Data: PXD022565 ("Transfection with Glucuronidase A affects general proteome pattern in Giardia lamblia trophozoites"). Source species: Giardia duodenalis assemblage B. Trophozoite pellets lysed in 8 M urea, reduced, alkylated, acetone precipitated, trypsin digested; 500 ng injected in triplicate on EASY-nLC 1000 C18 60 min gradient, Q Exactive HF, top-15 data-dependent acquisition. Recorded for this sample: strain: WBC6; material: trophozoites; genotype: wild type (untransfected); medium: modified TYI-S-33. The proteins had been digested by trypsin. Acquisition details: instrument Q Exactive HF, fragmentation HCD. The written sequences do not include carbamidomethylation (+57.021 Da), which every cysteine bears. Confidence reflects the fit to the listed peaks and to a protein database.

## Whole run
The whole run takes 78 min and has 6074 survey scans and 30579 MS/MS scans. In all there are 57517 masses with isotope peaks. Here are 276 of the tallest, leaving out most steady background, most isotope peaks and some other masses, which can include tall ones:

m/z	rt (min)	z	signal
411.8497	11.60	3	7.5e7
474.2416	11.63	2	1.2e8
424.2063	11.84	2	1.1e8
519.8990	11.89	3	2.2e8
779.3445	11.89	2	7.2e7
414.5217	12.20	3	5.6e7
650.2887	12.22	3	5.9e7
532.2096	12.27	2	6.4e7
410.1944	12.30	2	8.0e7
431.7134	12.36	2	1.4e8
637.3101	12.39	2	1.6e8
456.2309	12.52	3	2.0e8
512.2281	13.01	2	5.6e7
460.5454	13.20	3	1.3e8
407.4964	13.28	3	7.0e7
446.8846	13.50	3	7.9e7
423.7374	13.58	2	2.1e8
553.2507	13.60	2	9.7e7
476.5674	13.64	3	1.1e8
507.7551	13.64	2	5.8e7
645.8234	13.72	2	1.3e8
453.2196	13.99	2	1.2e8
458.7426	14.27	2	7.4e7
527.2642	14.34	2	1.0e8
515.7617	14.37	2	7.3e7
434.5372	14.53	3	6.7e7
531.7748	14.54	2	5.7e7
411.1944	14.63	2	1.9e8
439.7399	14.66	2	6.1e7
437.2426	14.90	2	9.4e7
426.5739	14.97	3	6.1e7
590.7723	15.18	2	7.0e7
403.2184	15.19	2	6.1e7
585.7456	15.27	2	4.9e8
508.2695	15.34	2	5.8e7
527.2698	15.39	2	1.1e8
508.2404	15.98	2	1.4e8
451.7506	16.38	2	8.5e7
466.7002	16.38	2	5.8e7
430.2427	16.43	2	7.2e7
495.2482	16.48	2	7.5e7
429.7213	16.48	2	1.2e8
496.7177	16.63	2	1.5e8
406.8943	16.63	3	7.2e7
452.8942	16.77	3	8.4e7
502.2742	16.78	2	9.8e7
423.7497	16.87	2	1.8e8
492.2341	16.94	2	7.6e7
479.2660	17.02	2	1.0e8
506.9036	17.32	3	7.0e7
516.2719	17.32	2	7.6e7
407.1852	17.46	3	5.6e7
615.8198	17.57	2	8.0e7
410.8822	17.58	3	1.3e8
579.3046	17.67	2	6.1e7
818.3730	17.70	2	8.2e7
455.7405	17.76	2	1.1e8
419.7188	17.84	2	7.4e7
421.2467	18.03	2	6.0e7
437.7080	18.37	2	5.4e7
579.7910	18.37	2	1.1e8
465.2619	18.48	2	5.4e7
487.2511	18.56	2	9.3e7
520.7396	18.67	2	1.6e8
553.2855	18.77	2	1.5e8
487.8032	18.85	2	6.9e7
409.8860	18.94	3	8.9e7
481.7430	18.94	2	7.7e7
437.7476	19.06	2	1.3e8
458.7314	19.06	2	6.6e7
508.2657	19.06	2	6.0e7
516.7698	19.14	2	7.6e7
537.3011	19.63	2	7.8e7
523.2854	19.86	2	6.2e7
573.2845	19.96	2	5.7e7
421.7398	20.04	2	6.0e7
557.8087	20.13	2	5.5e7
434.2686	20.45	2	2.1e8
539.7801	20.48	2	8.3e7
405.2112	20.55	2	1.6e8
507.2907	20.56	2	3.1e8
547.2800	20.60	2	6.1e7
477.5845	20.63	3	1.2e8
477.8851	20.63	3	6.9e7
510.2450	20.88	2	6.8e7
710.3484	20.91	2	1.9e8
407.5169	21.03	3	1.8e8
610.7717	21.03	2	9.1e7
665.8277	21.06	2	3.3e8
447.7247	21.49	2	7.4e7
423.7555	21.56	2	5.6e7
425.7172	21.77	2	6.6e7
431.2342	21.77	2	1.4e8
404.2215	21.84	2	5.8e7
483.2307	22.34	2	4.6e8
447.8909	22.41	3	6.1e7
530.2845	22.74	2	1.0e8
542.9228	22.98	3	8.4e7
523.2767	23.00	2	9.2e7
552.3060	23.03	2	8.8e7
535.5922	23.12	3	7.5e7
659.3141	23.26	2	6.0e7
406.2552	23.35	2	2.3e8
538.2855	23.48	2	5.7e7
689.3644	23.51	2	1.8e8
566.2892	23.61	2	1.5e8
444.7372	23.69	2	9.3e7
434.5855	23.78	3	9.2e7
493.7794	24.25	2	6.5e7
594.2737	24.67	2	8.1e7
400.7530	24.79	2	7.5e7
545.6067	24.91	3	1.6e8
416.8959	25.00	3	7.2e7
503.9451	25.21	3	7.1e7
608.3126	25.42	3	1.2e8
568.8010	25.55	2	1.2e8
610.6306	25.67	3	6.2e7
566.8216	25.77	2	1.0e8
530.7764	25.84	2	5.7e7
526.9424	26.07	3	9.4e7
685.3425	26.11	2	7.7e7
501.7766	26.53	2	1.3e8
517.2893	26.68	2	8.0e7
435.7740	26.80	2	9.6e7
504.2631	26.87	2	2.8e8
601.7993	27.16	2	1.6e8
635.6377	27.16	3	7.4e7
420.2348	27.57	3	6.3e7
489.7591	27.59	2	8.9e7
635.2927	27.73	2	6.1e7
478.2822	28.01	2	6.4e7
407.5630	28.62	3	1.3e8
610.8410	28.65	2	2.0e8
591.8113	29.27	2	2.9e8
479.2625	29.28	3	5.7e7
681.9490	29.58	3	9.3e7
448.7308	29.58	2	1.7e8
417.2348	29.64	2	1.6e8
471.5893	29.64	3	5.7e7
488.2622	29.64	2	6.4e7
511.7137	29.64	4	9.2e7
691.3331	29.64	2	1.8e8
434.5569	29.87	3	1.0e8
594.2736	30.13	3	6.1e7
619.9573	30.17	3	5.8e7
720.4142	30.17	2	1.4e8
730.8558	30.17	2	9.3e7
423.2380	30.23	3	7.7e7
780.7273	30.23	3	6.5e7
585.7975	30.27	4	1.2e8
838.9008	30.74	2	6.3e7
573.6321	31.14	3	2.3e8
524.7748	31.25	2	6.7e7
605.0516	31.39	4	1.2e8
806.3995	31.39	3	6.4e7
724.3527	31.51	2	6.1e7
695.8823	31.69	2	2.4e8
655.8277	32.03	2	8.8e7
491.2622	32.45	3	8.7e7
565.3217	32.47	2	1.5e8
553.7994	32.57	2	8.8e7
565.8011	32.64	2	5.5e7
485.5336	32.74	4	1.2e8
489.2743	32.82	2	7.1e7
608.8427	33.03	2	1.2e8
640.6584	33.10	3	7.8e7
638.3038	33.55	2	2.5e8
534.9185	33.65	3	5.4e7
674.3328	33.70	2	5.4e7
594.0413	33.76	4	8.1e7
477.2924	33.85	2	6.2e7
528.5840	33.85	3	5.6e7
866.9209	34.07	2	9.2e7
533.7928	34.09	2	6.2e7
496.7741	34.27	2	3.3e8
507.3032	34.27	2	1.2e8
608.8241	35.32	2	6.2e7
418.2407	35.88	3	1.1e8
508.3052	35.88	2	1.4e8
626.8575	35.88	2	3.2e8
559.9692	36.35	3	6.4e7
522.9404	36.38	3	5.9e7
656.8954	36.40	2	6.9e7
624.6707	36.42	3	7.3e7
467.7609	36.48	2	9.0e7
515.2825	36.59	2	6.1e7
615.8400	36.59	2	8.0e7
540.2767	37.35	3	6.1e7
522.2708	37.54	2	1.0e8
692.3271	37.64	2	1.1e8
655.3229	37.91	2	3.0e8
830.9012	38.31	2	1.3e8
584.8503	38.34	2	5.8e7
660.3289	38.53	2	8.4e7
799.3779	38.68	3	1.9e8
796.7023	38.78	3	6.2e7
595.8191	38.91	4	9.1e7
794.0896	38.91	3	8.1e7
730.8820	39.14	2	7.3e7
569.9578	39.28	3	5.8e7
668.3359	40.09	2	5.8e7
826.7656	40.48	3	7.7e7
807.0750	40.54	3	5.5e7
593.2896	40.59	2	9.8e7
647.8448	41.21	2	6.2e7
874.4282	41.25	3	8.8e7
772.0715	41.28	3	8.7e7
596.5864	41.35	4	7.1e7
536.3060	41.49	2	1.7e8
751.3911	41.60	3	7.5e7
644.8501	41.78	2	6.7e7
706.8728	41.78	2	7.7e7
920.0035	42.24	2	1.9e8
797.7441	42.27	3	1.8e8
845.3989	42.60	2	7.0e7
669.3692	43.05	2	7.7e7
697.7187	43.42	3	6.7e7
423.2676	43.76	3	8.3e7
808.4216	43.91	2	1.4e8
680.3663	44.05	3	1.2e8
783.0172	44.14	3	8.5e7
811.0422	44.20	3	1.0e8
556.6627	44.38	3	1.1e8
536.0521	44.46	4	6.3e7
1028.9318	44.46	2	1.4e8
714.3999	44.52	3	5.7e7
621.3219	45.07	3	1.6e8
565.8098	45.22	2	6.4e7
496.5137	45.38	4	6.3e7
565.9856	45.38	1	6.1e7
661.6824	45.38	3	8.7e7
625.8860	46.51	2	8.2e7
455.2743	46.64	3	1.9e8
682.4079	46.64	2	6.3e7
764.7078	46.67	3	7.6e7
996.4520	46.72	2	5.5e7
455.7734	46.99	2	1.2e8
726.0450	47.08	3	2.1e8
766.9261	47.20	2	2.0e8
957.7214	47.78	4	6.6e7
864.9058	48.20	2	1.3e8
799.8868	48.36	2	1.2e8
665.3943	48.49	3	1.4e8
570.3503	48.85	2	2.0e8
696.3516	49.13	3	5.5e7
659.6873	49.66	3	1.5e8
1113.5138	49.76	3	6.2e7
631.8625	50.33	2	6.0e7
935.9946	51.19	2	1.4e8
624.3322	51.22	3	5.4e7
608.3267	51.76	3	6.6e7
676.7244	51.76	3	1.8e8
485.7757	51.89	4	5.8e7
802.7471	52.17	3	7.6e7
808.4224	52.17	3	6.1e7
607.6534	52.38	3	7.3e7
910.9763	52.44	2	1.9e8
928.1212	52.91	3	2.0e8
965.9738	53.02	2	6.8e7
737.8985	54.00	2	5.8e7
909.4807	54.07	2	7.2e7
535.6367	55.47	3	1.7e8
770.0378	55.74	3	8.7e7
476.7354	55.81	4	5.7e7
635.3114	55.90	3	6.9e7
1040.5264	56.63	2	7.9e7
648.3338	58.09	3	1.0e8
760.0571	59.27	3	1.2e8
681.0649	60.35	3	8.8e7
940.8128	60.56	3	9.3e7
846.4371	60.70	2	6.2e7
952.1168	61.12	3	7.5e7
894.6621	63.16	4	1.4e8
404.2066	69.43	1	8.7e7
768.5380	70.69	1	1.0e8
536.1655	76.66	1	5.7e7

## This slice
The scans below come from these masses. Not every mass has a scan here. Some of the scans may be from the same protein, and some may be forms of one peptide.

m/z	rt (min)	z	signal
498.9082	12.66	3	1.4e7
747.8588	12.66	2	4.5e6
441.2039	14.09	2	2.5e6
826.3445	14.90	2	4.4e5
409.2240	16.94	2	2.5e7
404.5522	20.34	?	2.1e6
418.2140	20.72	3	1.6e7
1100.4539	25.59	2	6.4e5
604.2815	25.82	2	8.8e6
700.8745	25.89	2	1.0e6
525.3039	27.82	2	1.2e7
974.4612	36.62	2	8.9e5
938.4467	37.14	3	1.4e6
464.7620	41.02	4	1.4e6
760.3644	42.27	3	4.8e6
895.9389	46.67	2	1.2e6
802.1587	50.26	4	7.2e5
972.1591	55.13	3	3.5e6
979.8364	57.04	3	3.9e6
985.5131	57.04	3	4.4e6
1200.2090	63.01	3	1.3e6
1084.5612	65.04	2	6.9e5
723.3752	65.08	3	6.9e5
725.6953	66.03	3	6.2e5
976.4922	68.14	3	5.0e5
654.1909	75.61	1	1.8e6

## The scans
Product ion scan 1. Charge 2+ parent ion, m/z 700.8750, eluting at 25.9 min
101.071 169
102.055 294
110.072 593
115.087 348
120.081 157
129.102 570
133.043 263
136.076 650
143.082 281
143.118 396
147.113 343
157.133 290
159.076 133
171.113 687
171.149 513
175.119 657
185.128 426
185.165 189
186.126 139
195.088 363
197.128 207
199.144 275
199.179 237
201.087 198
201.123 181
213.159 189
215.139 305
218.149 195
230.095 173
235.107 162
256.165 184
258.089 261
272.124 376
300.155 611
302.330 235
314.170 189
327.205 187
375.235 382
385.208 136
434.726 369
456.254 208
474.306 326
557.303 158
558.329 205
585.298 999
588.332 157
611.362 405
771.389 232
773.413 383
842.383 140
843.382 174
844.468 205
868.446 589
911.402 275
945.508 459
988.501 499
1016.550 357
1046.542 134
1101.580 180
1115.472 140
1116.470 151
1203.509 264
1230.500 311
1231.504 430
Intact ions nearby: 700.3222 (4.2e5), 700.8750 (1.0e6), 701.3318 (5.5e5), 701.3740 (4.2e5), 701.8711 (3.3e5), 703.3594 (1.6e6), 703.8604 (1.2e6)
Peak annotations: 175.119 = y1 +R, 558.329 = y5, 844.468 = y8 +SQA, 945.508 = y9 +T, 1016.550 = y10 +A, 143.082 = b2 +AA, 272.124 = b3 +E, 385.208 = b4 +L, 456.254 = b5 +A, 557.303 = b6 +T, 115.087 = a2, 101.071 = imm. Q, 102.055 = imm. E
Best candidate: AAELATSQAGLVNR
Match probability: 90%
Could also be: VAELSQANGALEAK [10%]
Apparently also in the isolation window: RGLEEPCSADDPCHVSLR, charge 3, m/z 699.98; its peaks: 375.235 = y3, 474.306 = y4, 585.298 = b5, 611.362 = y5, 771.389 = y6, 842.383 = b7, 868.446 = y7, 1115.472 = b10, 1230.500 = b11

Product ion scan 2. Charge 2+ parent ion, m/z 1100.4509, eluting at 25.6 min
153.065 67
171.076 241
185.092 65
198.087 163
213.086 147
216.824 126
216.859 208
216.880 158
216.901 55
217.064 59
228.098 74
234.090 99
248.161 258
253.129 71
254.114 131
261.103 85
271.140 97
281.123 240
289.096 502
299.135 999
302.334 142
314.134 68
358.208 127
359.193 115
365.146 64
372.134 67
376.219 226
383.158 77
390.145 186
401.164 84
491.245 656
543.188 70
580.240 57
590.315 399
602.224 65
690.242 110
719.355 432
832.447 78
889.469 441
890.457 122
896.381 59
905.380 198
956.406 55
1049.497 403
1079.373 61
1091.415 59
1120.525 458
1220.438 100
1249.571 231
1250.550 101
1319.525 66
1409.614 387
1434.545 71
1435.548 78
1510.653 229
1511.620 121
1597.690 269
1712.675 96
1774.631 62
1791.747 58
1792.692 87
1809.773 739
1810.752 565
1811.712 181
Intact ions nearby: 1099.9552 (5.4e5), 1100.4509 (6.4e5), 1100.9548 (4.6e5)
Peak annotations: 248.161 = y2 +TK, 376.219 = y3 +Q, 491.245 = y4 +D, 590.315 = y5 +V, 719.355 = y6 +E, 832.447 = y7 +L, 889.469 = y8 +G, 1049.497 = y9 +C, 1120.525 = y10 +A, 1249.571 = y11 +E, 1409.614 = y12 +C, 1510.653 = y13 +T, 1597.690 = y14 +S, 1809.773 = y16 +PD, 905.380 = y16^2+, 289.096 = b3 +AGC, 390.145 = b4 +T, 602.224 = b6 +PD, 1079.373 = b10, 358.208 = y3-18, 359.193 = y3-17, 1791.747 = y16-18, 896.381 = y16-18^2+, 372.134 = b4-18, 261.103 = a3, 185.092 = int PD-28, 213.086 = int PD, 314.134 = int TPD, 401.164 = int TPDS, 690.242 = int PDSTCE
Best candidate: AGCTPDSTCEACGLEVDQTK as its M+1 isotope
Match probability: 99%

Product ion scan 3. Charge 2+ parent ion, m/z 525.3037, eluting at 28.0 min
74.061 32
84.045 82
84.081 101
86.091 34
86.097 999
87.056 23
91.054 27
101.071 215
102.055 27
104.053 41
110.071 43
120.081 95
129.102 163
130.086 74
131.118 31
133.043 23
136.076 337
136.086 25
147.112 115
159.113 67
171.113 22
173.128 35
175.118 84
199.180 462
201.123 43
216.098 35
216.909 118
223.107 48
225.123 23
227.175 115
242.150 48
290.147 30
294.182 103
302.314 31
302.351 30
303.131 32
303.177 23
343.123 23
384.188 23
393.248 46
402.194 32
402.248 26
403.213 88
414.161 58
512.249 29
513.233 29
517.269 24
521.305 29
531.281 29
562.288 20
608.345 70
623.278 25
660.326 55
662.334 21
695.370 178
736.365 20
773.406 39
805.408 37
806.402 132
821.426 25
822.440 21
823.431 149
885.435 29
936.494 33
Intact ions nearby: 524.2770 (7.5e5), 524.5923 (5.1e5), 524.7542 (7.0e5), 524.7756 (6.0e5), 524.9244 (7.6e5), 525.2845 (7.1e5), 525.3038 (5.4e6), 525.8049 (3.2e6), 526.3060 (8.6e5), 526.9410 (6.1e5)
Peak annotations: 147.112 = y1 +K, 294.182 = y2 +F, 393.248 = y3 +V, 521.305 = y5 +GA, 608.345 = y6 +S, 695.370 = y7 +S, 823.431 = y8 +Q, 227.175 = b2 +LL, 129.102 = y1-18, 130.086 = y1-17, 805.408 = y8-18, 806.402 = y8-17, 403.213 = y8-18^2+, 199.180 = a2, 171.113 = int AV, 216.098 = int QS, 242.150 = int LQ, 303.131 = int QSS, 84.045 = imm. Q-17, 84.081 = imm. K-17, 86.097 = imm. L/I, 101.071 = imm. Q, 120.081 = imm. F
Best candidate: LLQSSGAVFK
Match probability: 99%

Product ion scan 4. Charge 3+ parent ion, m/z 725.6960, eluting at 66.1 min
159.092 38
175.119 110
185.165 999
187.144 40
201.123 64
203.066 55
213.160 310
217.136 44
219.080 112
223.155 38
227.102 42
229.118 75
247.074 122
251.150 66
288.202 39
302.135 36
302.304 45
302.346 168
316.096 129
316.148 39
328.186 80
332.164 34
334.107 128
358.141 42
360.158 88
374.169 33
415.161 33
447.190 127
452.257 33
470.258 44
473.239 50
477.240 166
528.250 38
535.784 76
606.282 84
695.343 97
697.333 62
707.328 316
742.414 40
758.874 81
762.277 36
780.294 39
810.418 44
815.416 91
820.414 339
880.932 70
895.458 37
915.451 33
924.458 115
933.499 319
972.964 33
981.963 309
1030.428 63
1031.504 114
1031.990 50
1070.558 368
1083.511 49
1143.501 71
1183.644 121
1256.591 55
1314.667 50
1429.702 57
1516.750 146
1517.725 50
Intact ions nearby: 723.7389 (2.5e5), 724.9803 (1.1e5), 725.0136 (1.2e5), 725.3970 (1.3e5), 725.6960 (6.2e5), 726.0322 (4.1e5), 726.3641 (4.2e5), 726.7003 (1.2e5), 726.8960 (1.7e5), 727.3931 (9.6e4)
Peak annotations: 175.119 = y1 +R, 477.240 = y4 +STN, 606.282 = y5 +E, 707.328 = y6 +T, 820.414 = y7 +I, 933.499 = y8 +L, 1070.558 = y9 +H, 535.784 = y9^2+, 1183.644 = y10 +L, 1314.667 = y11 +M, 1429.702 = y12 +D, 1516.750 = y13 +S, 758.874 = y13^2+, 815.416 = y14^2+ +L, 880.932 = y15^2+ +M, 924.458 = y16^2+ +S, 981.963 = y17^2+ +D, 1031.504 = y18^2+ +V, 213.160 = b2 +IV, 328.186 = b3 +D, 915.451 = y16-18^2+, 972.964 = y17-18^2+, 528.250 = b5-18, 185.165 = a2, 201.123 = int LS, 203.066 = int DS, 219.080 = int SM, 223.155 = int LH-28, 247.074 = int DM, 251.150 = int LH, 302.135 = int VDS, 316.096 = int DSM-18, 316.148 = int LSD, 332.164 = int SML, 334.107 = int DSM, 360.158 = int DML, 447.190 = int DSML
Best candidate: IVDSMLSDMLHLITESTNR
Match probability: 99%

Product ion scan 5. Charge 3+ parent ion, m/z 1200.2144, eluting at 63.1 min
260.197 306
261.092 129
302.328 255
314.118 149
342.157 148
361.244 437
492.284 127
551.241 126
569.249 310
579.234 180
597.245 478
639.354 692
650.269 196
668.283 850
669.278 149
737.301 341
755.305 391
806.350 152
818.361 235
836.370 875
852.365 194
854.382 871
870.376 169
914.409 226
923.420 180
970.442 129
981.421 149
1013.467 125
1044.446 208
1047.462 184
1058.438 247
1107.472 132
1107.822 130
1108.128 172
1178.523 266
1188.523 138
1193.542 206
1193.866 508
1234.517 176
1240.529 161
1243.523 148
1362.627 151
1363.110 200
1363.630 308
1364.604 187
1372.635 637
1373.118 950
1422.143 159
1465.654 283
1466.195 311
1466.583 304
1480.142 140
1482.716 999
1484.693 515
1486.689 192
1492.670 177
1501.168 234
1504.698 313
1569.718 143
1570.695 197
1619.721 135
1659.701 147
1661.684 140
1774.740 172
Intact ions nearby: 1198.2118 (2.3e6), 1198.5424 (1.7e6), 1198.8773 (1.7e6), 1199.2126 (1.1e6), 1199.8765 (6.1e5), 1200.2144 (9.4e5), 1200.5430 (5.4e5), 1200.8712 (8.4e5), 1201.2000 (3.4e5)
Peak annotations: 260.197 = y2 +IK, 361.244 = y3 +T, 492.284 = y4 +M, 639.354 = y5 +F, 914.409 = y7 +CD, 1013.467 = y8 +V, 1482.716 = y12, 1466.195 = y25^2+, 261.092 = b2 +EM, 597.245 = b5 +AQH, 668.283 = b6 +A, 755.305 = b7 +S, 854.382 = b8 +V, 1619.721 = b28^2+, 314.118 = b3-18, 579.234 = b5-18, 650.269 = b6-18, 737.301 = b7-18, 836.370 = b8-18, 569.249 = a5, 342.157 = int FGH
Best candidate: EMAQHASVPCIHALDDFGHPLQMVCDFMTIK
Match probability: 40%

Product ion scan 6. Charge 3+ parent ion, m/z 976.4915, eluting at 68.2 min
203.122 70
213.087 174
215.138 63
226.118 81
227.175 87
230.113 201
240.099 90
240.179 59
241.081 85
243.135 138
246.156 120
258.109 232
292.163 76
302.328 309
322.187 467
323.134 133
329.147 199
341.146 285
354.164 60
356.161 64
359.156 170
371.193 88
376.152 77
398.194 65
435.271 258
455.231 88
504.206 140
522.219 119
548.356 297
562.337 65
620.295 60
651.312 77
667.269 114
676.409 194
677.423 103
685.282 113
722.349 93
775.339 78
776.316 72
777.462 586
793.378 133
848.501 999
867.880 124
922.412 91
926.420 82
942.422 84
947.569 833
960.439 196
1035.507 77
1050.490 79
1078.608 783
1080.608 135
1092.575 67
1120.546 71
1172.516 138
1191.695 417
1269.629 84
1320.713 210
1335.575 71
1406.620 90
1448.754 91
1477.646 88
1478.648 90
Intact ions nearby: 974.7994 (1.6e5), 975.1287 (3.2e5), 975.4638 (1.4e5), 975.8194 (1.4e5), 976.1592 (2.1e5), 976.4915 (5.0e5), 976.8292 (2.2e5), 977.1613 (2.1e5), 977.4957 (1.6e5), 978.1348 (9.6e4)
Peak annotations: 322.187 = y2 +FR, 435.271 = y3 +I, 548.356 = y4 +L, 676.409 = y5 +Q, 777.462 = y6 +T, 848.501 = y7 +A, 947.569 = y8 +V, 1078.608 = y9 +M, 1191.695 = y10 +L, 1320.713 = y11 +E, 359.156 = b3 +ETQ, 522.219 = b4 +Y, 685.282 = b5 +Y, 960.439 = b7 +KF, 1172.516 = b9 +PD, 1335.575 = b10 +Y, 1406.620 = b11 +A, 1477.646 = b12 +A, 867.880 = b14^2+ +QE, 213.087 = b2-18, 341.146 = b3-18, 504.206 = b4-18, 667.269 = b5-18, 398.194 = b6-18^2+, 942.422 = b7-18, 215.138 = int EL-28, 227.175 = int LI, 230.113 = int TQ, 240.099 = int QE-18, 243.135 = int EL, 258.109 = int QE, 292.163 = int YK, 329.147 = int AQE, 371.193 = int QEL, 376.152 = int PDY, 455.231 = int YYK, 1478.648 = b12 M+1
Best candidate: ETQYYKFPDYAAQELMVATQLIFR as its M+2 isotope
Match probability: 99%

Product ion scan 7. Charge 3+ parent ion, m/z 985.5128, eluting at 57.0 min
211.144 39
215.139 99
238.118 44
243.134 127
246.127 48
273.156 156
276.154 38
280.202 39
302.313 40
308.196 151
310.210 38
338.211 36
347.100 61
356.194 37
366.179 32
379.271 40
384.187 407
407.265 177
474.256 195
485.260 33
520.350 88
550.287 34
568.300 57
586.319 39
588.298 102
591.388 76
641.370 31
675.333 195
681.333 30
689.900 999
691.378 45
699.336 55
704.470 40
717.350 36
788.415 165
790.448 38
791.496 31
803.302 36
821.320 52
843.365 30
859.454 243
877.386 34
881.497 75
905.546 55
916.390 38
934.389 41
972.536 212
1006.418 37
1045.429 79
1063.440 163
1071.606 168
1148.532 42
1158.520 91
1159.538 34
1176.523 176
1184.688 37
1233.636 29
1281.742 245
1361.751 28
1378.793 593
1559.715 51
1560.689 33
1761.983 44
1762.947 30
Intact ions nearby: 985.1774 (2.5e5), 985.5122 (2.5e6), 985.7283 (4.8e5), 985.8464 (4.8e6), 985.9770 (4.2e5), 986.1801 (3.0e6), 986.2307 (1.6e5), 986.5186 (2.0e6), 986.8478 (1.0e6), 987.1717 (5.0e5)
Peak annotations: 276.154 = y2 +EK, 474.256 = y4 +PT, 588.298 = y5 +N, 675.333 = y6 +S, 788.415 = y7 +L, 859.454 = y8 +A, 972.536 = y9 +L, 1071.606 = y10 +V, 1184.688 = y11 +I, 1281.742 = y12 +P, 641.370 = y12^2+, 1378.793 = y13 +P, 689.900 = y13^2+, 243.134 = b2 +EI, 485.260 = b4 +LE, 717.350 = b6 +TM, 877.386 = b7 +C, 1006.418 = b8 +E, 1063.440 = b9 +G, 1176.523 = b10 +L, 338.211 = b3-18, 568.300 = b5-18, 699.336 = b6-18, 1045.429 = b9-18, 1158.520 = b10-18, 215.139 = a2, 1148.532 = a10, 211.144 = int PI, 308.196 = int PPI, 310.210 = int PIV, 347.100 = int CEG, 384.187 = int TGQP, 407.265 = int PPIV, 520.350 = int PPIVL, 591.388 = int PPIVLA
Best candidate: EILETMCEGLP[+15.9949]TGQPPIVLALSNPTEK as its M+1 isotope
Match probability: 90%

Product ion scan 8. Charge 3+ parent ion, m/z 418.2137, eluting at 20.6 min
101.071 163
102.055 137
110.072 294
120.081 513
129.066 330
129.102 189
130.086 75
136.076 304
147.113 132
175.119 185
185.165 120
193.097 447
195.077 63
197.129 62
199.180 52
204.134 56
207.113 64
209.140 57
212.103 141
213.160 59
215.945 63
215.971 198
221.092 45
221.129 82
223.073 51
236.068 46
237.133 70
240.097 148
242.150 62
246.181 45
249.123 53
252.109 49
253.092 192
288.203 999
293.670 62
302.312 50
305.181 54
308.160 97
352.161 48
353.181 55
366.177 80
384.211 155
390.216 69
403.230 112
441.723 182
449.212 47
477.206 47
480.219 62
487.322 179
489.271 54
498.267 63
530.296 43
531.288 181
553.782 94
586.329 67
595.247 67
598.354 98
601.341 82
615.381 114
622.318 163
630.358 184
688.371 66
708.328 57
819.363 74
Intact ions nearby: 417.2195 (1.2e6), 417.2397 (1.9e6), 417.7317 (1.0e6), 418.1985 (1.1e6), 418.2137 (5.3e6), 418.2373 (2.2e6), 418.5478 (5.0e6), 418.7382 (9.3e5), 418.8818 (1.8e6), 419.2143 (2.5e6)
Peak annotations: 175.119 = y1 +R, 288.203 = y2 +I, 403.230 = y3 +D, 531.288 = y4 +Q, 630.358 = y5 +V, 384.211 = y6^2+ +H, 441.723 = y7^2+ +D, 498.267 = y8^2+ +L, 553.782 = y9-17^2+, 240.097 = b2-18, 353.181 = b3-18, 102.055 = a1, 352.161 = int DHV, 366.177 = int LDH, 480.219 = int DHVQ, 101.071 = imm. Q, 110.072 = imm. H
Best candidate: EQLDHVQDIR
Match probability: 99%

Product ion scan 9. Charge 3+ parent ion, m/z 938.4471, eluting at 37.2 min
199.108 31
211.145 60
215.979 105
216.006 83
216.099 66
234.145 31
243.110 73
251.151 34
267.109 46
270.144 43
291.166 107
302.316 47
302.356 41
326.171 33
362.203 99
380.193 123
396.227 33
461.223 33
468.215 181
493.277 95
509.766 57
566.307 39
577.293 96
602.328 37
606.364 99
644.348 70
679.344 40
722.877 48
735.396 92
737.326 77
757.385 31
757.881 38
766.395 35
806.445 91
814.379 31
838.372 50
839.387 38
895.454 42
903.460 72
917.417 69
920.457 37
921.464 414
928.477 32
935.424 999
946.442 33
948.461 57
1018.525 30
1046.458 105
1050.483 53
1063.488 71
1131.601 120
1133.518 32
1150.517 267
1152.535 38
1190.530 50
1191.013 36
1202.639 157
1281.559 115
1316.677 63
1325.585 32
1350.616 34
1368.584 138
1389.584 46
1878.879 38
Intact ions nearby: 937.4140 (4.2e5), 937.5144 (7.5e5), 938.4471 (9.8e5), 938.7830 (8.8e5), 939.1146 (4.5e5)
Peak annotations: 234.145 = y2 +SK, 291.166 = y3 +G, 362.203 = y4 +A, 577.293 = y6 +SQ, 737.326 = y7 +C, 838.372 = y8 +T, 935.424 = y9 +P, 468.215 = y9^2+, 1063.488 = y10 +Q, 1150.517 = y11 +S, 1281.559 = y12 +M, 1368.584 = y13 +S, 946.442 = y18^2+, 380.193 = b3 +LEH, 493.277 = b4 +L, 606.364 = b5 +L, 735.396 = b6 +E, 806.445 = b7 +A, 921.464 = b8 +D, 1018.525 = b9 +P, 509.766 = b9^2+, 1131.601 = b10 +L, 566.307 = b10^2+, 1202.639 = b11 +A, 1316.677 = b12 +N, 722.877 = b13^2+ +Q, 766.395 = b14^2+ +S, 917.417 = y9-18, 1046.458 = y10-17, 903.460 = b8-18, 757.385 = b14-18^2+, 757.881 = b14-17^2+, 199.108 = int PT, 211.145 = int PL, 216.099 = int QS, 243.110 = int NQ, 251.151 = int HL, 267.109 = int EH, 326.171 = int DPL, 396.227 = int PLAN
Best candidate: LEHLLEADPLANQSMSQPTCSQAGSK as its M+1 isotope
Match probability: 99%

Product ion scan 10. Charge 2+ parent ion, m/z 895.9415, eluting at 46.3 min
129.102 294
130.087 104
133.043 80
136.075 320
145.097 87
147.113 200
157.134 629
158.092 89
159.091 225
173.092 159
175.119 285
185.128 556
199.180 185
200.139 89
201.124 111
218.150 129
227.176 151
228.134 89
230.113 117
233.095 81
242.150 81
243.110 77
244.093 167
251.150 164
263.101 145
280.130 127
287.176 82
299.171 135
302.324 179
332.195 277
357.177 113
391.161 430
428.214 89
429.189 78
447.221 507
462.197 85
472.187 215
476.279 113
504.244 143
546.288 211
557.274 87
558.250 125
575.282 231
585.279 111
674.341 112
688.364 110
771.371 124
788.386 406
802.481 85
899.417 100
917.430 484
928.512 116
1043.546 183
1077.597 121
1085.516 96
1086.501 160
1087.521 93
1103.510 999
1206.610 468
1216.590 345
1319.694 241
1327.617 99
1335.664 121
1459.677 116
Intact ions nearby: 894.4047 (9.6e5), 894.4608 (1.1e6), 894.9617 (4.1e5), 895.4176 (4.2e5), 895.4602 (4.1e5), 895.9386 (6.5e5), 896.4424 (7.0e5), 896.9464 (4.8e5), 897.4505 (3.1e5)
Peak annotations: 147.113 = y1 +K, 218.150 = y2 +A, 546.288 = y5 +VDN, 674.341 = y6 +Q, 788.386 = y7 +N, 917.430 = y8 +E, 1103.510 = y9 +W, 1216.590 = y10 +L, 185.128 = b2 +AI, 332.195 = b3 +F, 447.221 = b4 +D, 575.282 = b5 +Q, 688.364 = b6 +L, 1459.677 = b12, 129.102 = y1-18, 130.087 = y1-17, 200.139 = y2-18, 201.124 = y2-17, 771.371 = y7-17, 899.417 = y8-18, 557.274 = b5-18, 558.250 = b5-17, 1327.617 = b11-17, 157.134 = a2, 228.134 = int QV, 242.150 = int QL, 243.110 = int NQ, 244.093 = int DQ, 263.101 = int FD, 357.177 = int DQL, 391.161 = int FDQ, 504.244 = int IFDQ, 159.091 = imm. W
Best candidate: AIFDQLWENQVDNAK
Match probability: 99%

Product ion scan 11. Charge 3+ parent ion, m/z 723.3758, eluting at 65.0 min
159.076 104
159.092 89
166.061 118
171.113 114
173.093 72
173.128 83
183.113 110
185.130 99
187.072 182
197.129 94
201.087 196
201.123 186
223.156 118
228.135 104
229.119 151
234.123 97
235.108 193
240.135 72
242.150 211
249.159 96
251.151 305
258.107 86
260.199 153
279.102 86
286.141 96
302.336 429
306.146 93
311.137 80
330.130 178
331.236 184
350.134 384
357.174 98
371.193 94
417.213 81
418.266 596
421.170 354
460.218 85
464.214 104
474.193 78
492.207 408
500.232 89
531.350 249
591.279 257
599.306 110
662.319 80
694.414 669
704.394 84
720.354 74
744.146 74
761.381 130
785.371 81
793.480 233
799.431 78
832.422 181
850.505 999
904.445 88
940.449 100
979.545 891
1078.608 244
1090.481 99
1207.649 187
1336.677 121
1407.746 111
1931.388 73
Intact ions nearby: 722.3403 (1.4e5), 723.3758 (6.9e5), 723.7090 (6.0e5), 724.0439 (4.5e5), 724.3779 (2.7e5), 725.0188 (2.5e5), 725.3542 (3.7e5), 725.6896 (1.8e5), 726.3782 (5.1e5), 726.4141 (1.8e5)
Peak annotations: 260.199 = y2 +IK, 331.236 = y3 +A, 418.266 = y4 +S, 531.350 = y5 +L, 694.414 = y6 +Y, 793.480 = y7 +V, 850.505 = y8 +G, 979.545 = y9 +E, 1078.608 = y10 +V, 1207.649 = y11 +E, 1336.677 = y12 +E, 1407.746 = y13 +A, 187.072 = b2 +AD, 350.134 = b3 +Y, 421.170 = b4 +A, 492.207 = b5 +A, 591.279 = b6 +V, 761.381 = b8 +GL, 832.422 = b9 +A, 201.123 = y4-17^2+, 474.193 = b5-18, 159.076 = a2, 464.214 = a5, 171.113 = int AV, 173.093 = int AE-28, 185.130 = int LA, 201.087 = int AE, 228.135 = int AVG, 229.119 = int EV, 235.108 = int YA, 242.150 = int AAV, 286.141 = int VEG, 306.146 = int YAA, 330.130 = int AEE, 371.193 = int GLAE
Best candidate: ADYAAVGLAEEVEGVYLSAIK
Match probability: 99%

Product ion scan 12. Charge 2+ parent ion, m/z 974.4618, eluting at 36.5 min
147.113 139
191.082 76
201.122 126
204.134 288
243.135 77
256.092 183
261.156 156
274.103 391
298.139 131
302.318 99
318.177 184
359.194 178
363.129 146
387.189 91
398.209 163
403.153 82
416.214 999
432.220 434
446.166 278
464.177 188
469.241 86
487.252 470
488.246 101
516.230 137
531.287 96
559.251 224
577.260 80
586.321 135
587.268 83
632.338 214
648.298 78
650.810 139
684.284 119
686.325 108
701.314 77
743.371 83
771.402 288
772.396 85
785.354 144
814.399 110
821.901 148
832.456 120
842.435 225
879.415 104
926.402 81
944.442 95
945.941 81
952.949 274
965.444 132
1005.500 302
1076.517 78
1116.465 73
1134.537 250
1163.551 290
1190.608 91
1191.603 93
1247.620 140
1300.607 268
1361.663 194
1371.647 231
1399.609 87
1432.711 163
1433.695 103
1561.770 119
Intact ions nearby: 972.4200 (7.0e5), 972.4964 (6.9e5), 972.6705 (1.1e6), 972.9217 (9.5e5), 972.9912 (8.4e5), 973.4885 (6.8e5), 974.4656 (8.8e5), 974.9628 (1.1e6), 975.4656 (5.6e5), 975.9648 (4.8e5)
Peak annotations: 147.113 = y1 +K, 204.134 = y2 +G, 416.214 = y4 +PD, 487.252 = y5 +A, 586.321 = y6 +V, 771.402 = y8 +GQ, 842.435 = y9 +A, 1005.500 = y10 +Y, 1134.537 = y11 +E, 1247.620 = y12 +L, 1361.663 = y13 +N, 1432.711 = y14 +A, 1561.770 = y15 +E, 274.103 = b3 +ASD, 387.189 = b4 +I, 516.230 = b5 +E, 587.268 = b6 +A, 701.314 = b7 +N, 814.399 = b8 +L, 398.209 = y4-18, 469.241 = y5-18, 256.092 = b3-18, 684.284 = b7-17, 926.402 = b9-17, 359.194 = a4, 243.135 = int IE
Best candidate: ASDIEANLEYAGQVAPDGK
Match probability: 90%

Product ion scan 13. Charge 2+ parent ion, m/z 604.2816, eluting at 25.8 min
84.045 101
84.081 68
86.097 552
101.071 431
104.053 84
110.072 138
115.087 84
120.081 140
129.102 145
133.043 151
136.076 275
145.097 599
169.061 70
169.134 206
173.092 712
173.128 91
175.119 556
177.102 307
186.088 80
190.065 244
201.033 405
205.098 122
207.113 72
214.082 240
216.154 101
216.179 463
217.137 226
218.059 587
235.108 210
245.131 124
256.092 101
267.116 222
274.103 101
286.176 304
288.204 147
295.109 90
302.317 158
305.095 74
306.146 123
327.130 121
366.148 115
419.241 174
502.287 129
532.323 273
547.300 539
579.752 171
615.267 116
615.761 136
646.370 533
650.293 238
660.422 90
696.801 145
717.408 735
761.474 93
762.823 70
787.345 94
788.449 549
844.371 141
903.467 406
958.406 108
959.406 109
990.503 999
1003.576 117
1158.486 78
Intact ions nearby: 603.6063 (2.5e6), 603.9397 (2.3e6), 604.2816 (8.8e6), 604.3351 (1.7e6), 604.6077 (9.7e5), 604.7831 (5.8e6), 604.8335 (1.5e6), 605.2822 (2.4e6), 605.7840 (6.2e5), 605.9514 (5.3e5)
Peak annotations: 175.119 = y1 +R, 288.204 = y2 +I, 419.241 = y3 +M, 547.300 = y4 +Q, 646.370 = y5 +V, 717.408 = y6 +A, 788.449 = y7 +A, 903.467 = y8 +D, 990.503 = y9 +S, 218.059 = b2 +GC, 305.095 = b3 +S, 190.065 = a2, 217.137 = int MI-28, 245.131 = int MI, 256.092 = int SDA-18, 274.103 = int SDA, 84.045 = imm. Q-17, 86.097 = imm. L/I, 101.071 = imm. Q, 104.053 = imm. M, 133.043 = imm. C(cam)
Best candidate: GCSDAAVQMIR
Match probability: 99%

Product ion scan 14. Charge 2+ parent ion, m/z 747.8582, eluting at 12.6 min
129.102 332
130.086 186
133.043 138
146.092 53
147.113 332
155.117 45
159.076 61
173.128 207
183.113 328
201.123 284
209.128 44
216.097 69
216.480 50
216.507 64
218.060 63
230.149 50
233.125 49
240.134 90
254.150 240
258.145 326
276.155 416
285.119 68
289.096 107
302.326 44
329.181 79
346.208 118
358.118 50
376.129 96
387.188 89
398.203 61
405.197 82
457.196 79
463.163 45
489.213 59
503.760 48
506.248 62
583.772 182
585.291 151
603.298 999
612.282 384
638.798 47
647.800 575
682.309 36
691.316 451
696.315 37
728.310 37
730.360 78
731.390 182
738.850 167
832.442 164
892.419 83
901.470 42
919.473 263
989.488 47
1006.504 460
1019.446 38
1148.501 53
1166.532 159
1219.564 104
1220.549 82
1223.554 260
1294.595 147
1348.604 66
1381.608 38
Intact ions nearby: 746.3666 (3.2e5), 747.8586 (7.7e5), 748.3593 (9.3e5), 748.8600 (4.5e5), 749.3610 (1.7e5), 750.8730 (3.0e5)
Peak annotations: 147.113 = y1 +K, 276.155 = y2 +E, 405.197 = y3 +E, 506.248 = y4 +T, 603.298 = y5 +P, 731.390 = y6 +K, 832.442 = y7 +T, 919.473 = y8 +S, 1006.504 = y9 +S, 503.760 = y9^2+, 1166.532 = y10 +C, 583.772 = y10^2+, 1223.554 = y11 +G, 612.282 = y11^2+, 1294.595 = y12 +A, 647.800 = y12^2+, 691.316 = y13^2+ +S, 201.123 = b2 +LS, 329.181 = b4 +AG, 489.213 = b5 +C, 892.419 = b9, 1219.564 = b12 +PTE, 1348.604 = b13 +E, 129.102 = y1-18, 130.086 = y1-17, 258.145 = y2-18, 387.188 = y3-18, 585.291 = y5-18, 901.470 = y8-18, 638.798 = y12-18^2+, 682.309 = y13-18^2+, 183.113 = b2-18, 254.150 = b3-18, 173.128 = a2, 738.850 = precursor-18^2+, 159.076 = int SA, 216.097 = int SAG, 218.060 = int GC, 230.149 = int TK, 289.096 = int AGC, 376.129 = int SAGC, 457.196 = int PTEE, 133.043 = imm. C(cam)
Best candidate: LSAGCSSTKPTEEK
Match probability: 99%

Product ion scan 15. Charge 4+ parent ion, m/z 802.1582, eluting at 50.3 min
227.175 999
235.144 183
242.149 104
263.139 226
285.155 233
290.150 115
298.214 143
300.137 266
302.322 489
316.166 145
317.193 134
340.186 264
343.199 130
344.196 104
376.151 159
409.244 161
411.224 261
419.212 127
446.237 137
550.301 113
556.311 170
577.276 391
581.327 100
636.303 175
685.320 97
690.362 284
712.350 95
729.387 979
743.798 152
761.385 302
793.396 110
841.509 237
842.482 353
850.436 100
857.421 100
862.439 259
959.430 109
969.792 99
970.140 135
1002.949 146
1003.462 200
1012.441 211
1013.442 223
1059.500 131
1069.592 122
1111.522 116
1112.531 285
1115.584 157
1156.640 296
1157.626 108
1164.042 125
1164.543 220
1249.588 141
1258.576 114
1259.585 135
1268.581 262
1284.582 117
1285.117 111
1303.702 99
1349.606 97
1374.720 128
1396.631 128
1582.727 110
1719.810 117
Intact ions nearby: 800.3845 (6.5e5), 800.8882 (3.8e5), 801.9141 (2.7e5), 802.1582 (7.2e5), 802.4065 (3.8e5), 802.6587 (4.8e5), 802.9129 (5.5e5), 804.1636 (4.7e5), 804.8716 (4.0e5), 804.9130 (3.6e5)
Peak annotations: 317.193 = y3 +AAR, 446.237 = y4 +E, 577.276 = y5 +M, 690.362 = y6 +L, 761.385 = y7 +A, 862.439 = y8 +T, 1268.581 = y12, 1396.631 = y13 +Q, 1582.727 = y14 +W, 1719.810 = y15 +H, 1164.543 = y20^2+, 1249.588 = y22^2+ +GI, 1285.117 = y23^2+ +A, 1349.606 = y24^2+ +E, 970.140 = y26^3+ +PL, 227.175 = b2 +IL, 298.214 = b3 +A, 242.149 = int AGI, 340.186 = int PLE, 343.199 = int AGIT, 411.224 = int APLE, 581.327 = int PLEAGI
Best candidate: ILAPLEAGITTN[+0.9840]YKHWQGGEYTALMEAAR
Match probability: 65%
Could also be: ILAPLEAGITTNYKHWQGGEYTALMEAAR as its M+1 isotope [25%]

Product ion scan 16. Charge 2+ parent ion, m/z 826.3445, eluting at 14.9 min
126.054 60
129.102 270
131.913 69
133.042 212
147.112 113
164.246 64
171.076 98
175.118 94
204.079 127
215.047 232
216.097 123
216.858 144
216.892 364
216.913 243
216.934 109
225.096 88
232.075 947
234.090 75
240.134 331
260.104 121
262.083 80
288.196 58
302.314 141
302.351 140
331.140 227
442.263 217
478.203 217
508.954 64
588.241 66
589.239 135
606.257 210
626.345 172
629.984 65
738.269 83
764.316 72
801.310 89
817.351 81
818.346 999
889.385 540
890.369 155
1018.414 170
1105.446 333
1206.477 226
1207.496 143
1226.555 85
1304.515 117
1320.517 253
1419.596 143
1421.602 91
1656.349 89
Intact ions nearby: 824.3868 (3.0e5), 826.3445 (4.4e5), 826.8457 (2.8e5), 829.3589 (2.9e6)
Peak annotations: 147.112 = y1 +K, 478.203 = y4 +GNC, 606.257 = y5 +Q, 818.346 = y7 +PD, 889.385 = y8 +A, 1018.414 = y9 +E, 1105.446 = y10 +S, 1206.477 = y11 +T, 1320.517 = y12 +N, 1419.596 = y13 +V, 232.075 = b2 +AC, 331.140 = b3 +V, 129.102 = y1-18, 589.239 = y5-17, 801.310 = y7-17, 204.079 = a2, 216.097 = int NT, 260.104 = int CV, 133.042 = imm. C(cam)
Best candidate: ACVNTSEAPDQGNCK as its M+1 isotope
Match probability: 99%

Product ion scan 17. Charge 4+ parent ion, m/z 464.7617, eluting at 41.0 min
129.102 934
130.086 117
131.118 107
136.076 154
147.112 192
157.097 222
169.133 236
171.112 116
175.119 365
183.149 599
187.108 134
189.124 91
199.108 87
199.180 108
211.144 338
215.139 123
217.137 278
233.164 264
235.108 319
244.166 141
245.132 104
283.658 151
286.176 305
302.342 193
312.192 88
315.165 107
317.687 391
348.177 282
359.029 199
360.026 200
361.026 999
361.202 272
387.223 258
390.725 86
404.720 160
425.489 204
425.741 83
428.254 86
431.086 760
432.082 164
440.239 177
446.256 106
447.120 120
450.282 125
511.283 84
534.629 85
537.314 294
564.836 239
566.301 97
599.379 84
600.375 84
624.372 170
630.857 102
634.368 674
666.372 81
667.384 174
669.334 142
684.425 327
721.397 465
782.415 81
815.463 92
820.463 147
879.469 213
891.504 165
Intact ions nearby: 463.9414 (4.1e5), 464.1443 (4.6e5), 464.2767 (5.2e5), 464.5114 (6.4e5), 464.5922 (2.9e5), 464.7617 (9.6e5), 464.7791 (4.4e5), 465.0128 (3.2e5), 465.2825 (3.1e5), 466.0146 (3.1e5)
Peak annotations: 175.119 = y1 +R, 450.282 = y3 +FK, 537.314 = y4 +S, 634.368 = y5 +P, 317.687 = y5^2+, 721.397 = y6 +S, 361.202 = y6^2+, 820.463 = y7 +V, 891.504 = y8 +A, 446.256 = y8^2+, 534.629 = y14^3+, 425.489 = y15^4+ +P, 157.097 = b2 +GV, 129.102 = a2, 425.741 = y15^4+ M+1
Best candidate: GVPLFAHELAVSPSFKR as its M+1 isotope
Match probability: 99%

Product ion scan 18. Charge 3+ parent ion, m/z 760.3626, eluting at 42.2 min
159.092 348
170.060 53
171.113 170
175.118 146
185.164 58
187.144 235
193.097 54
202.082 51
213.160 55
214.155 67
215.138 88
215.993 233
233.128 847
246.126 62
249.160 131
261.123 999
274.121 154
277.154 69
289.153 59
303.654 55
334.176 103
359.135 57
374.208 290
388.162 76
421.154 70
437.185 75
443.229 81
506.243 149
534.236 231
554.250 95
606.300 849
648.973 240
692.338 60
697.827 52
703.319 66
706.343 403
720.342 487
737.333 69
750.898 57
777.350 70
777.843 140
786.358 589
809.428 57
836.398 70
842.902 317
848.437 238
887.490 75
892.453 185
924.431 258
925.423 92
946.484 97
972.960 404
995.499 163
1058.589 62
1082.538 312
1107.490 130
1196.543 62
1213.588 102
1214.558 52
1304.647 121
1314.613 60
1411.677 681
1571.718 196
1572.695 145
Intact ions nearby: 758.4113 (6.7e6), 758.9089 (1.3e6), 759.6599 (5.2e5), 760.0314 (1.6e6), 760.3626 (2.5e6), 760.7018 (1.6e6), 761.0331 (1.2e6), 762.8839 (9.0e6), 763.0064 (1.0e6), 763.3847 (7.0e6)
Peak annotations: 175.118 = y1 +R, 606.300 = y5, 303.654 = y5^2+, 720.342 = y6 +N, 848.437 = y7 +K, 995.499 = y8 +F, 1082.538 = y9 +S, 1213.588 = y10 +M, 1411.677 = y12 +PT, 706.343 = y12^2+, 1571.718 = y13 +C, 786.358 = y13^2+, 842.902 = y14^2+ +I, 924.431 = y15^2+ +Y, 972.960 = y16^2+ +P, 648.973 = y16^3+, 171.113 = b2 +LG, 334.176 = b3 +Y, 1196.543 = b10, 703.319 = y6-17, 697.827 = y12-17^2+, 777.350 = y13-18^2+, 777.843 = y13-17^2+, 233.128 = int YP-28, 246.126 = int IC-28, 249.160 = int YI-28, 261.123 = int YP, 274.121 = int IC, 277.154 = int YI, 374.208 = int PYI, 437.185 = int YIC, 534.236 = int PYIC
Best candidate: LGYPYICPTMSFKNPGNYR as its M+1 isotope
Match probability: 99%

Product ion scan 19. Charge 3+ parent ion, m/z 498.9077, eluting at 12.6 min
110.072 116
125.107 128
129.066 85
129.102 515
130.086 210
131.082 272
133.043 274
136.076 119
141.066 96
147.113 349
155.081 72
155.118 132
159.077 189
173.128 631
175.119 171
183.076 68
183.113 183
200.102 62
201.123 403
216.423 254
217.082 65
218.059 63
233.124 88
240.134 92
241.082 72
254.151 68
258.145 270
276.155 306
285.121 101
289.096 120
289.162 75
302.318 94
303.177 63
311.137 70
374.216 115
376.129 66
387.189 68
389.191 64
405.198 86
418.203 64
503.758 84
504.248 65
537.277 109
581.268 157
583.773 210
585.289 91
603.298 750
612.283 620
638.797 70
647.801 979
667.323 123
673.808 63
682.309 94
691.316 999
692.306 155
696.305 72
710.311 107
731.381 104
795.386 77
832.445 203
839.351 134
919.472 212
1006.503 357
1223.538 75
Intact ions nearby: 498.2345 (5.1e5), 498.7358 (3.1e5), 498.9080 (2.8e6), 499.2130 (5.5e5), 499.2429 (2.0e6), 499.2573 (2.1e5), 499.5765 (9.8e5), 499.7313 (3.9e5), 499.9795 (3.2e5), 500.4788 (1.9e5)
The same neutral mass as scan 14, in a different charge state and at about the same time. Shared peaks include scan 14's y7, y8, y9, y9^2+, y10^2+, y11^2+, y12^2+ and y13^2+.
Peak annotations: 147.113 = y1 +K, 276.155 = y2 +E, 405.198 = y3 +E, 603.298 = y5 +PT, 832.445 = y7 +TK, 919.472 = y8 +S, 1006.503 = y9 +S, 503.758 = y9^2+, 583.773 = y10^2+ +C, 612.283 = y11^2+ +G, 647.801 = y12^2+ +A, 691.316 = y13^2+ +S, 201.123 = b2 +LS, 129.102 = y1-18, 130.086 = y1-17, 258.145 = y2-18, 387.189 = y3-18, 585.289 = y5-18, 638.797 = y12-18^2+, 682.309 = y13-18^2+, 183.113 = b2-18, 254.151 = b3-18, 173.128 = a2, 129.066 = int AG, 131.082 = int SA-28, 141.066 = int SA-18, 159.077 = int SA, 218.059 = int GC, 289.096 = int AGC, 376.129 = int SAGC, 133.043 = imm. C(cam)
Best candidate: LSAGCSSTKPTEEK
Match probability: 99%

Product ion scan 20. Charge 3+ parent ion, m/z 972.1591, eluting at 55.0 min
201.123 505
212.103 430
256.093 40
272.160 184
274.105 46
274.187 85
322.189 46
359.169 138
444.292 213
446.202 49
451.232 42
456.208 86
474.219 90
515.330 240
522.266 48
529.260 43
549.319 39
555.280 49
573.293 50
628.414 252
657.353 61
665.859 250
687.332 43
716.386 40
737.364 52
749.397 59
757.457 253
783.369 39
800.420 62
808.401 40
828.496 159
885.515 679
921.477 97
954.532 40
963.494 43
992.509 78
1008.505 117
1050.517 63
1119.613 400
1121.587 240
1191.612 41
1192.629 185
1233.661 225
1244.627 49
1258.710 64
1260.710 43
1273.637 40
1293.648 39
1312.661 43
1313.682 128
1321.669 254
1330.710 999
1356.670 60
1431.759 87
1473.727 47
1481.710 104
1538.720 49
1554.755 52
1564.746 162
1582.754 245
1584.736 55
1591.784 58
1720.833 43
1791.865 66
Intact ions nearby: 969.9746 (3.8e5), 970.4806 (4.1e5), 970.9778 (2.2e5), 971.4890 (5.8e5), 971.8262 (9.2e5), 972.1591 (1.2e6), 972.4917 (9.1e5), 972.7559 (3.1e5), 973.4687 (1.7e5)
Peak annotations: 274.187 = y2 +VR, 444.292 = y4 +GL, 515.330 = y5 +A, 628.414 = y6 +L, 757.457 = y7 +E, 828.496 = y8 +A, 885.515 = y9 +G, 1119.613 = y11 +FS, 1233.661 = y12 +N, 1330.710 = y13 +P, 665.859 = y13^2+, 1431.759 = y14 +T, 716.386 = y14^2+, 1591.784 = y15 +C, 1720.833 = y16 +E, 1791.865 = y17 +A, 1356.670 = y26^2+, 201.123 = b2 +SL, 272.160 = b3 +A, 474.219 = b5 +SD, 573.293 = b6 +V, 687.332 = b7 +N, 800.420 = b8 +I, 1008.505 = b10 +AH, 1121.587 = b11 +L, 1192.629 = b12 +A, 1321.669 = b13 +E, 1481.710 = b14 +C, 1582.754 = b15 +T, 954.532 = y10-18, 1313.682 = y13-17, 657.353 = y13-17^2+, 456.208 = b5-18, 555.280 = b6-18, 1564.746 = b15-18, 783.369 = b15-17^2+, 1554.755 = a15, 212.103 = int PN, 256.093 = int ASD-18, 274.105 = int ASD, 322.189 = int IAH, 359.169 = int PNF, 446.202 = int PNFS, 451.232 = int HLAE
Best candidate: SLASDVNIAHLAECTPNFSGAELAGLVR as its M+2 isotope
Match probability: 99%

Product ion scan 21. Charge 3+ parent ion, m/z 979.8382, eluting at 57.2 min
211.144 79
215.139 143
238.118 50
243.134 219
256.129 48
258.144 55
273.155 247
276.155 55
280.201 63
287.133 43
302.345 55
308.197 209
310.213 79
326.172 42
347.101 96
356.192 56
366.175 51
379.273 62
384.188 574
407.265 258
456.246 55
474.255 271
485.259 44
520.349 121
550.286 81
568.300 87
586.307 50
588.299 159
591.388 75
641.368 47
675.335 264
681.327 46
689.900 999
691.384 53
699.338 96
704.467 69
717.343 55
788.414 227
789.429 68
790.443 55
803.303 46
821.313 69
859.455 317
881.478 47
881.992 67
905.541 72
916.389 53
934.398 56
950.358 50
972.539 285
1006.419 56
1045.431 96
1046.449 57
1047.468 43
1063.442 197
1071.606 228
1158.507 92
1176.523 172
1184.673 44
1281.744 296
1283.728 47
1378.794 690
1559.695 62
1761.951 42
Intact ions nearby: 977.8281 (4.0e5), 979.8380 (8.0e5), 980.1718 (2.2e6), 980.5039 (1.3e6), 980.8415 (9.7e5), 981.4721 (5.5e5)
Peak annotations: 276.155 = y2 +EK, 474.255 = y4 +PT, 588.299 = y5 +N, 675.335 = y6 +S, 788.414 = y7 +L, 859.455 = y8 +A, 972.539 = y9 +L, 1071.606 = y10 +V, 1184.673 = y11 +I, 1281.744 = y12 +P, 641.368 = y12^2+, 1378.794 = y13 +P, 689.900 = y13^2+, 1761.951 = y17, 881.478 = y17^2+, 243.134 = b2 +EI, 485.259 = b4 +LE, 586.307 = b5 +T, 717.343 = b6 +M, 1006.419 = b8 +CE, 1063.442 = b9 +G, 1176.523 = b10 +L, 1559.695 = b14, 258.144 = y2-18, 456.246 = y4-18, 568.300 = b5-18, 699.338 = b6-18, 1045.431 = b9-18, 1158.507 = b10-18, 215.139 = a2, 211.144 = int LP, 238.118 = int PTG-18, 256.129 = int PTG, 287.133 = int TGQ, 308.197 = int PPI, 310.213 = int PIV, 347.101 = int CEG, 384.188 = int PTGQ, 407.265 = int PPIV, 520.349 = int PPIVL, 591.388 = int PPIVLA
Best candidate: EILETMCEGLPTGQPPIVLALSNPTEK
Match probability: 99%

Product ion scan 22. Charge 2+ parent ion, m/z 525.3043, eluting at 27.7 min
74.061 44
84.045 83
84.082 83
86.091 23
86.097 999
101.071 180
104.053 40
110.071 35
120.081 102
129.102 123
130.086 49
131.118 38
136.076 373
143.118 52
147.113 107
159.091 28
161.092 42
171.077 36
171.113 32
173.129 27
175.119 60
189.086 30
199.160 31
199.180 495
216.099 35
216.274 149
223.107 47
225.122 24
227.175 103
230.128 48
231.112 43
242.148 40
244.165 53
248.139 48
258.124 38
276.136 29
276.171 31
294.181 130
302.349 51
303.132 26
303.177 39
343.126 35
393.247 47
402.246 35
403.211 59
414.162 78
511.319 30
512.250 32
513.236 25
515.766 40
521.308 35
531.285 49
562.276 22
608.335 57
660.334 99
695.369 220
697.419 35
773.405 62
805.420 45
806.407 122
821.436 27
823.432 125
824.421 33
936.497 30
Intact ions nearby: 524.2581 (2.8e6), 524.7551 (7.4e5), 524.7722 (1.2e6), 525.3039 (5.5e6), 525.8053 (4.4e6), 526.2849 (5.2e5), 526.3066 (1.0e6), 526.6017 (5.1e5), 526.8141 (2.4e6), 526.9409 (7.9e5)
The same precursor as scan 3 and at about the same time. Recurring here: scan 3's b2, y1, y2, y3, y5, y6, y7 and y8.
Peak annotations: 147.113 = y1 +K, 294.181 = y2 +F, 393.247 = y3 +V, 521.308 = y5 +GA, 608.335 = y6 +S, 695.369 = y7 +S, 823.432 = y8 +Q, 936.497 = y9 +L, 227.175 = b2 +LL, 129.102 = y1-18, 130.086 = y1-17, 276.171 = y2-18, 805.420 = y8-18, 806.407 = y8-17, 403.211 = y8-18^2+, 199.180 = a2, 143.118 = int AV-28, 171.113 = int AV, 216.099 = int QS, 242.148 = int LQ, 303.132 = int QSS, 84.045 = imm. Q-17, 84.082 = imm. K-17, 86.097 = imm. L/I, 101.071 = imm. Q, 120.081 = imm. F
Best candidate: LLQSSGAVFK
Match probability: 99%

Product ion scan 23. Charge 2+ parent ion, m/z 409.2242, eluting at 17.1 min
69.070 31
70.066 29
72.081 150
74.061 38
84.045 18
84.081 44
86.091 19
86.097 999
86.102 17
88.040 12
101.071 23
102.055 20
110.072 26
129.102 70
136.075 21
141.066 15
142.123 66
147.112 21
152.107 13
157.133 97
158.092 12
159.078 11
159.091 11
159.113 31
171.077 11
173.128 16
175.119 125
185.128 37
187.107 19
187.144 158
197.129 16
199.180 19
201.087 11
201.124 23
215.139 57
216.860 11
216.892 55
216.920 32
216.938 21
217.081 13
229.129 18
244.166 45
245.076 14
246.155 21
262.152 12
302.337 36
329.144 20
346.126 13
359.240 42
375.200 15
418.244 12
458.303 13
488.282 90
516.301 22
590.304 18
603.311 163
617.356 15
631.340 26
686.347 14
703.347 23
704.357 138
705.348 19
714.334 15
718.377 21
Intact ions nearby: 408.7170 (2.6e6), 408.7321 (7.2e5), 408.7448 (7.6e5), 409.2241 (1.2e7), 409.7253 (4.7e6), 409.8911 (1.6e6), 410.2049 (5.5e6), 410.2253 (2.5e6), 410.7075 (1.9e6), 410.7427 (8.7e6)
Peak annotations: 175.119 = y1 +R, 246.155 = y2 +A, 359.240 = y3 +I, 488.282 = y4 +E, 603.311 = y5 +D, 704.357 = y6 +T, 215.139 = b2 +IT, 158.092 = y1-17, 229.129 = y2-17, 686.347 = y6-18, 197.129 = b2-18, 187.144 = a2, 157.133 = int IA-28, 185.128 = int IA, 217.081 = int TD, 245.076 = int DE, 346.126 = int TDE, 74.061 = imm. T, 84.045 = imm. E-18, 86.097 = imm. L/I, 88.040 = imm. D, 102.055 = imm. E
Best candidate: ITDEIAR
Match probability: 98%

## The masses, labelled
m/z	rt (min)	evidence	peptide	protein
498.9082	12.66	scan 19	LSAGCSSTKPTEEK	-
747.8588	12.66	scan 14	LSAGCSSTKPTEEK	-
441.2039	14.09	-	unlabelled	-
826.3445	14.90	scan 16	ACVNTSEAPDQGNCK as its M+1 isotope	-
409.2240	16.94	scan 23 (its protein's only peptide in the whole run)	ITDEIAR	Coiled-coil protein/ ATP-binding protein (A0A132NQG8) (rests on one peptide)
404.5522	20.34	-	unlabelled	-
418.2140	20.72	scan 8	EQLDHVQDIR	-
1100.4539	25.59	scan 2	AGCTPDSTCEACGLEVDQTK as its M+1 isotope	-
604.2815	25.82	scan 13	GCSDAAVQMIR	-
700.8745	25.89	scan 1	AAELATSQAGLVNR	-
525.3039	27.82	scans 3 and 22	LLQSSGAVFK	-
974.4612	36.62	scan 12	ASDIEANLEYAGQVAPDGK	-
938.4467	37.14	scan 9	LEHLLEADPLANQSMSQPTCSQAGSK as its M+1 isotope	-
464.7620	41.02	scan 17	GVPLFAHELAVSPSFKR as its M+1 isotope	-
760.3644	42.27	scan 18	LGYPYICPTMSFKNPGNYR as its M+1 isotope	-
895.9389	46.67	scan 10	AIFDQLWENQVDNAK	-
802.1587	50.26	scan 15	ILAPLEAGITTN[+0.9840]YKHWQGGEYTALMEAAR (uncertain)	-
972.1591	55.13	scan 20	SLASDVNIAHLAECTPNFSGAELAGLVR as its M+2 isotope	-
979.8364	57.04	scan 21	EILETMCEGLPTGQPPIVLALSNPTEK	-
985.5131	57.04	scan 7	EILETMCEGLP[+15.9949]TGQPPIVLALSNPTEK as its M+1 isotope	-
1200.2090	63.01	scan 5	EMAQHASVPCIHALDDFGHPLQMVCDFMTIK (only a guess)	-
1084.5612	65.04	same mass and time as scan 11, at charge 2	ADYAAVGLAEEVEGVYLSAIK	-
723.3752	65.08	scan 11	ADYAAVGLAEEVEGVYLSAIK	-
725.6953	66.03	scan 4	IVDSMLSDMLHLITESTNR	-
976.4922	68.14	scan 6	ETQYYKFPDYAAQELMVATQLIFR as its M+2 isotope	-
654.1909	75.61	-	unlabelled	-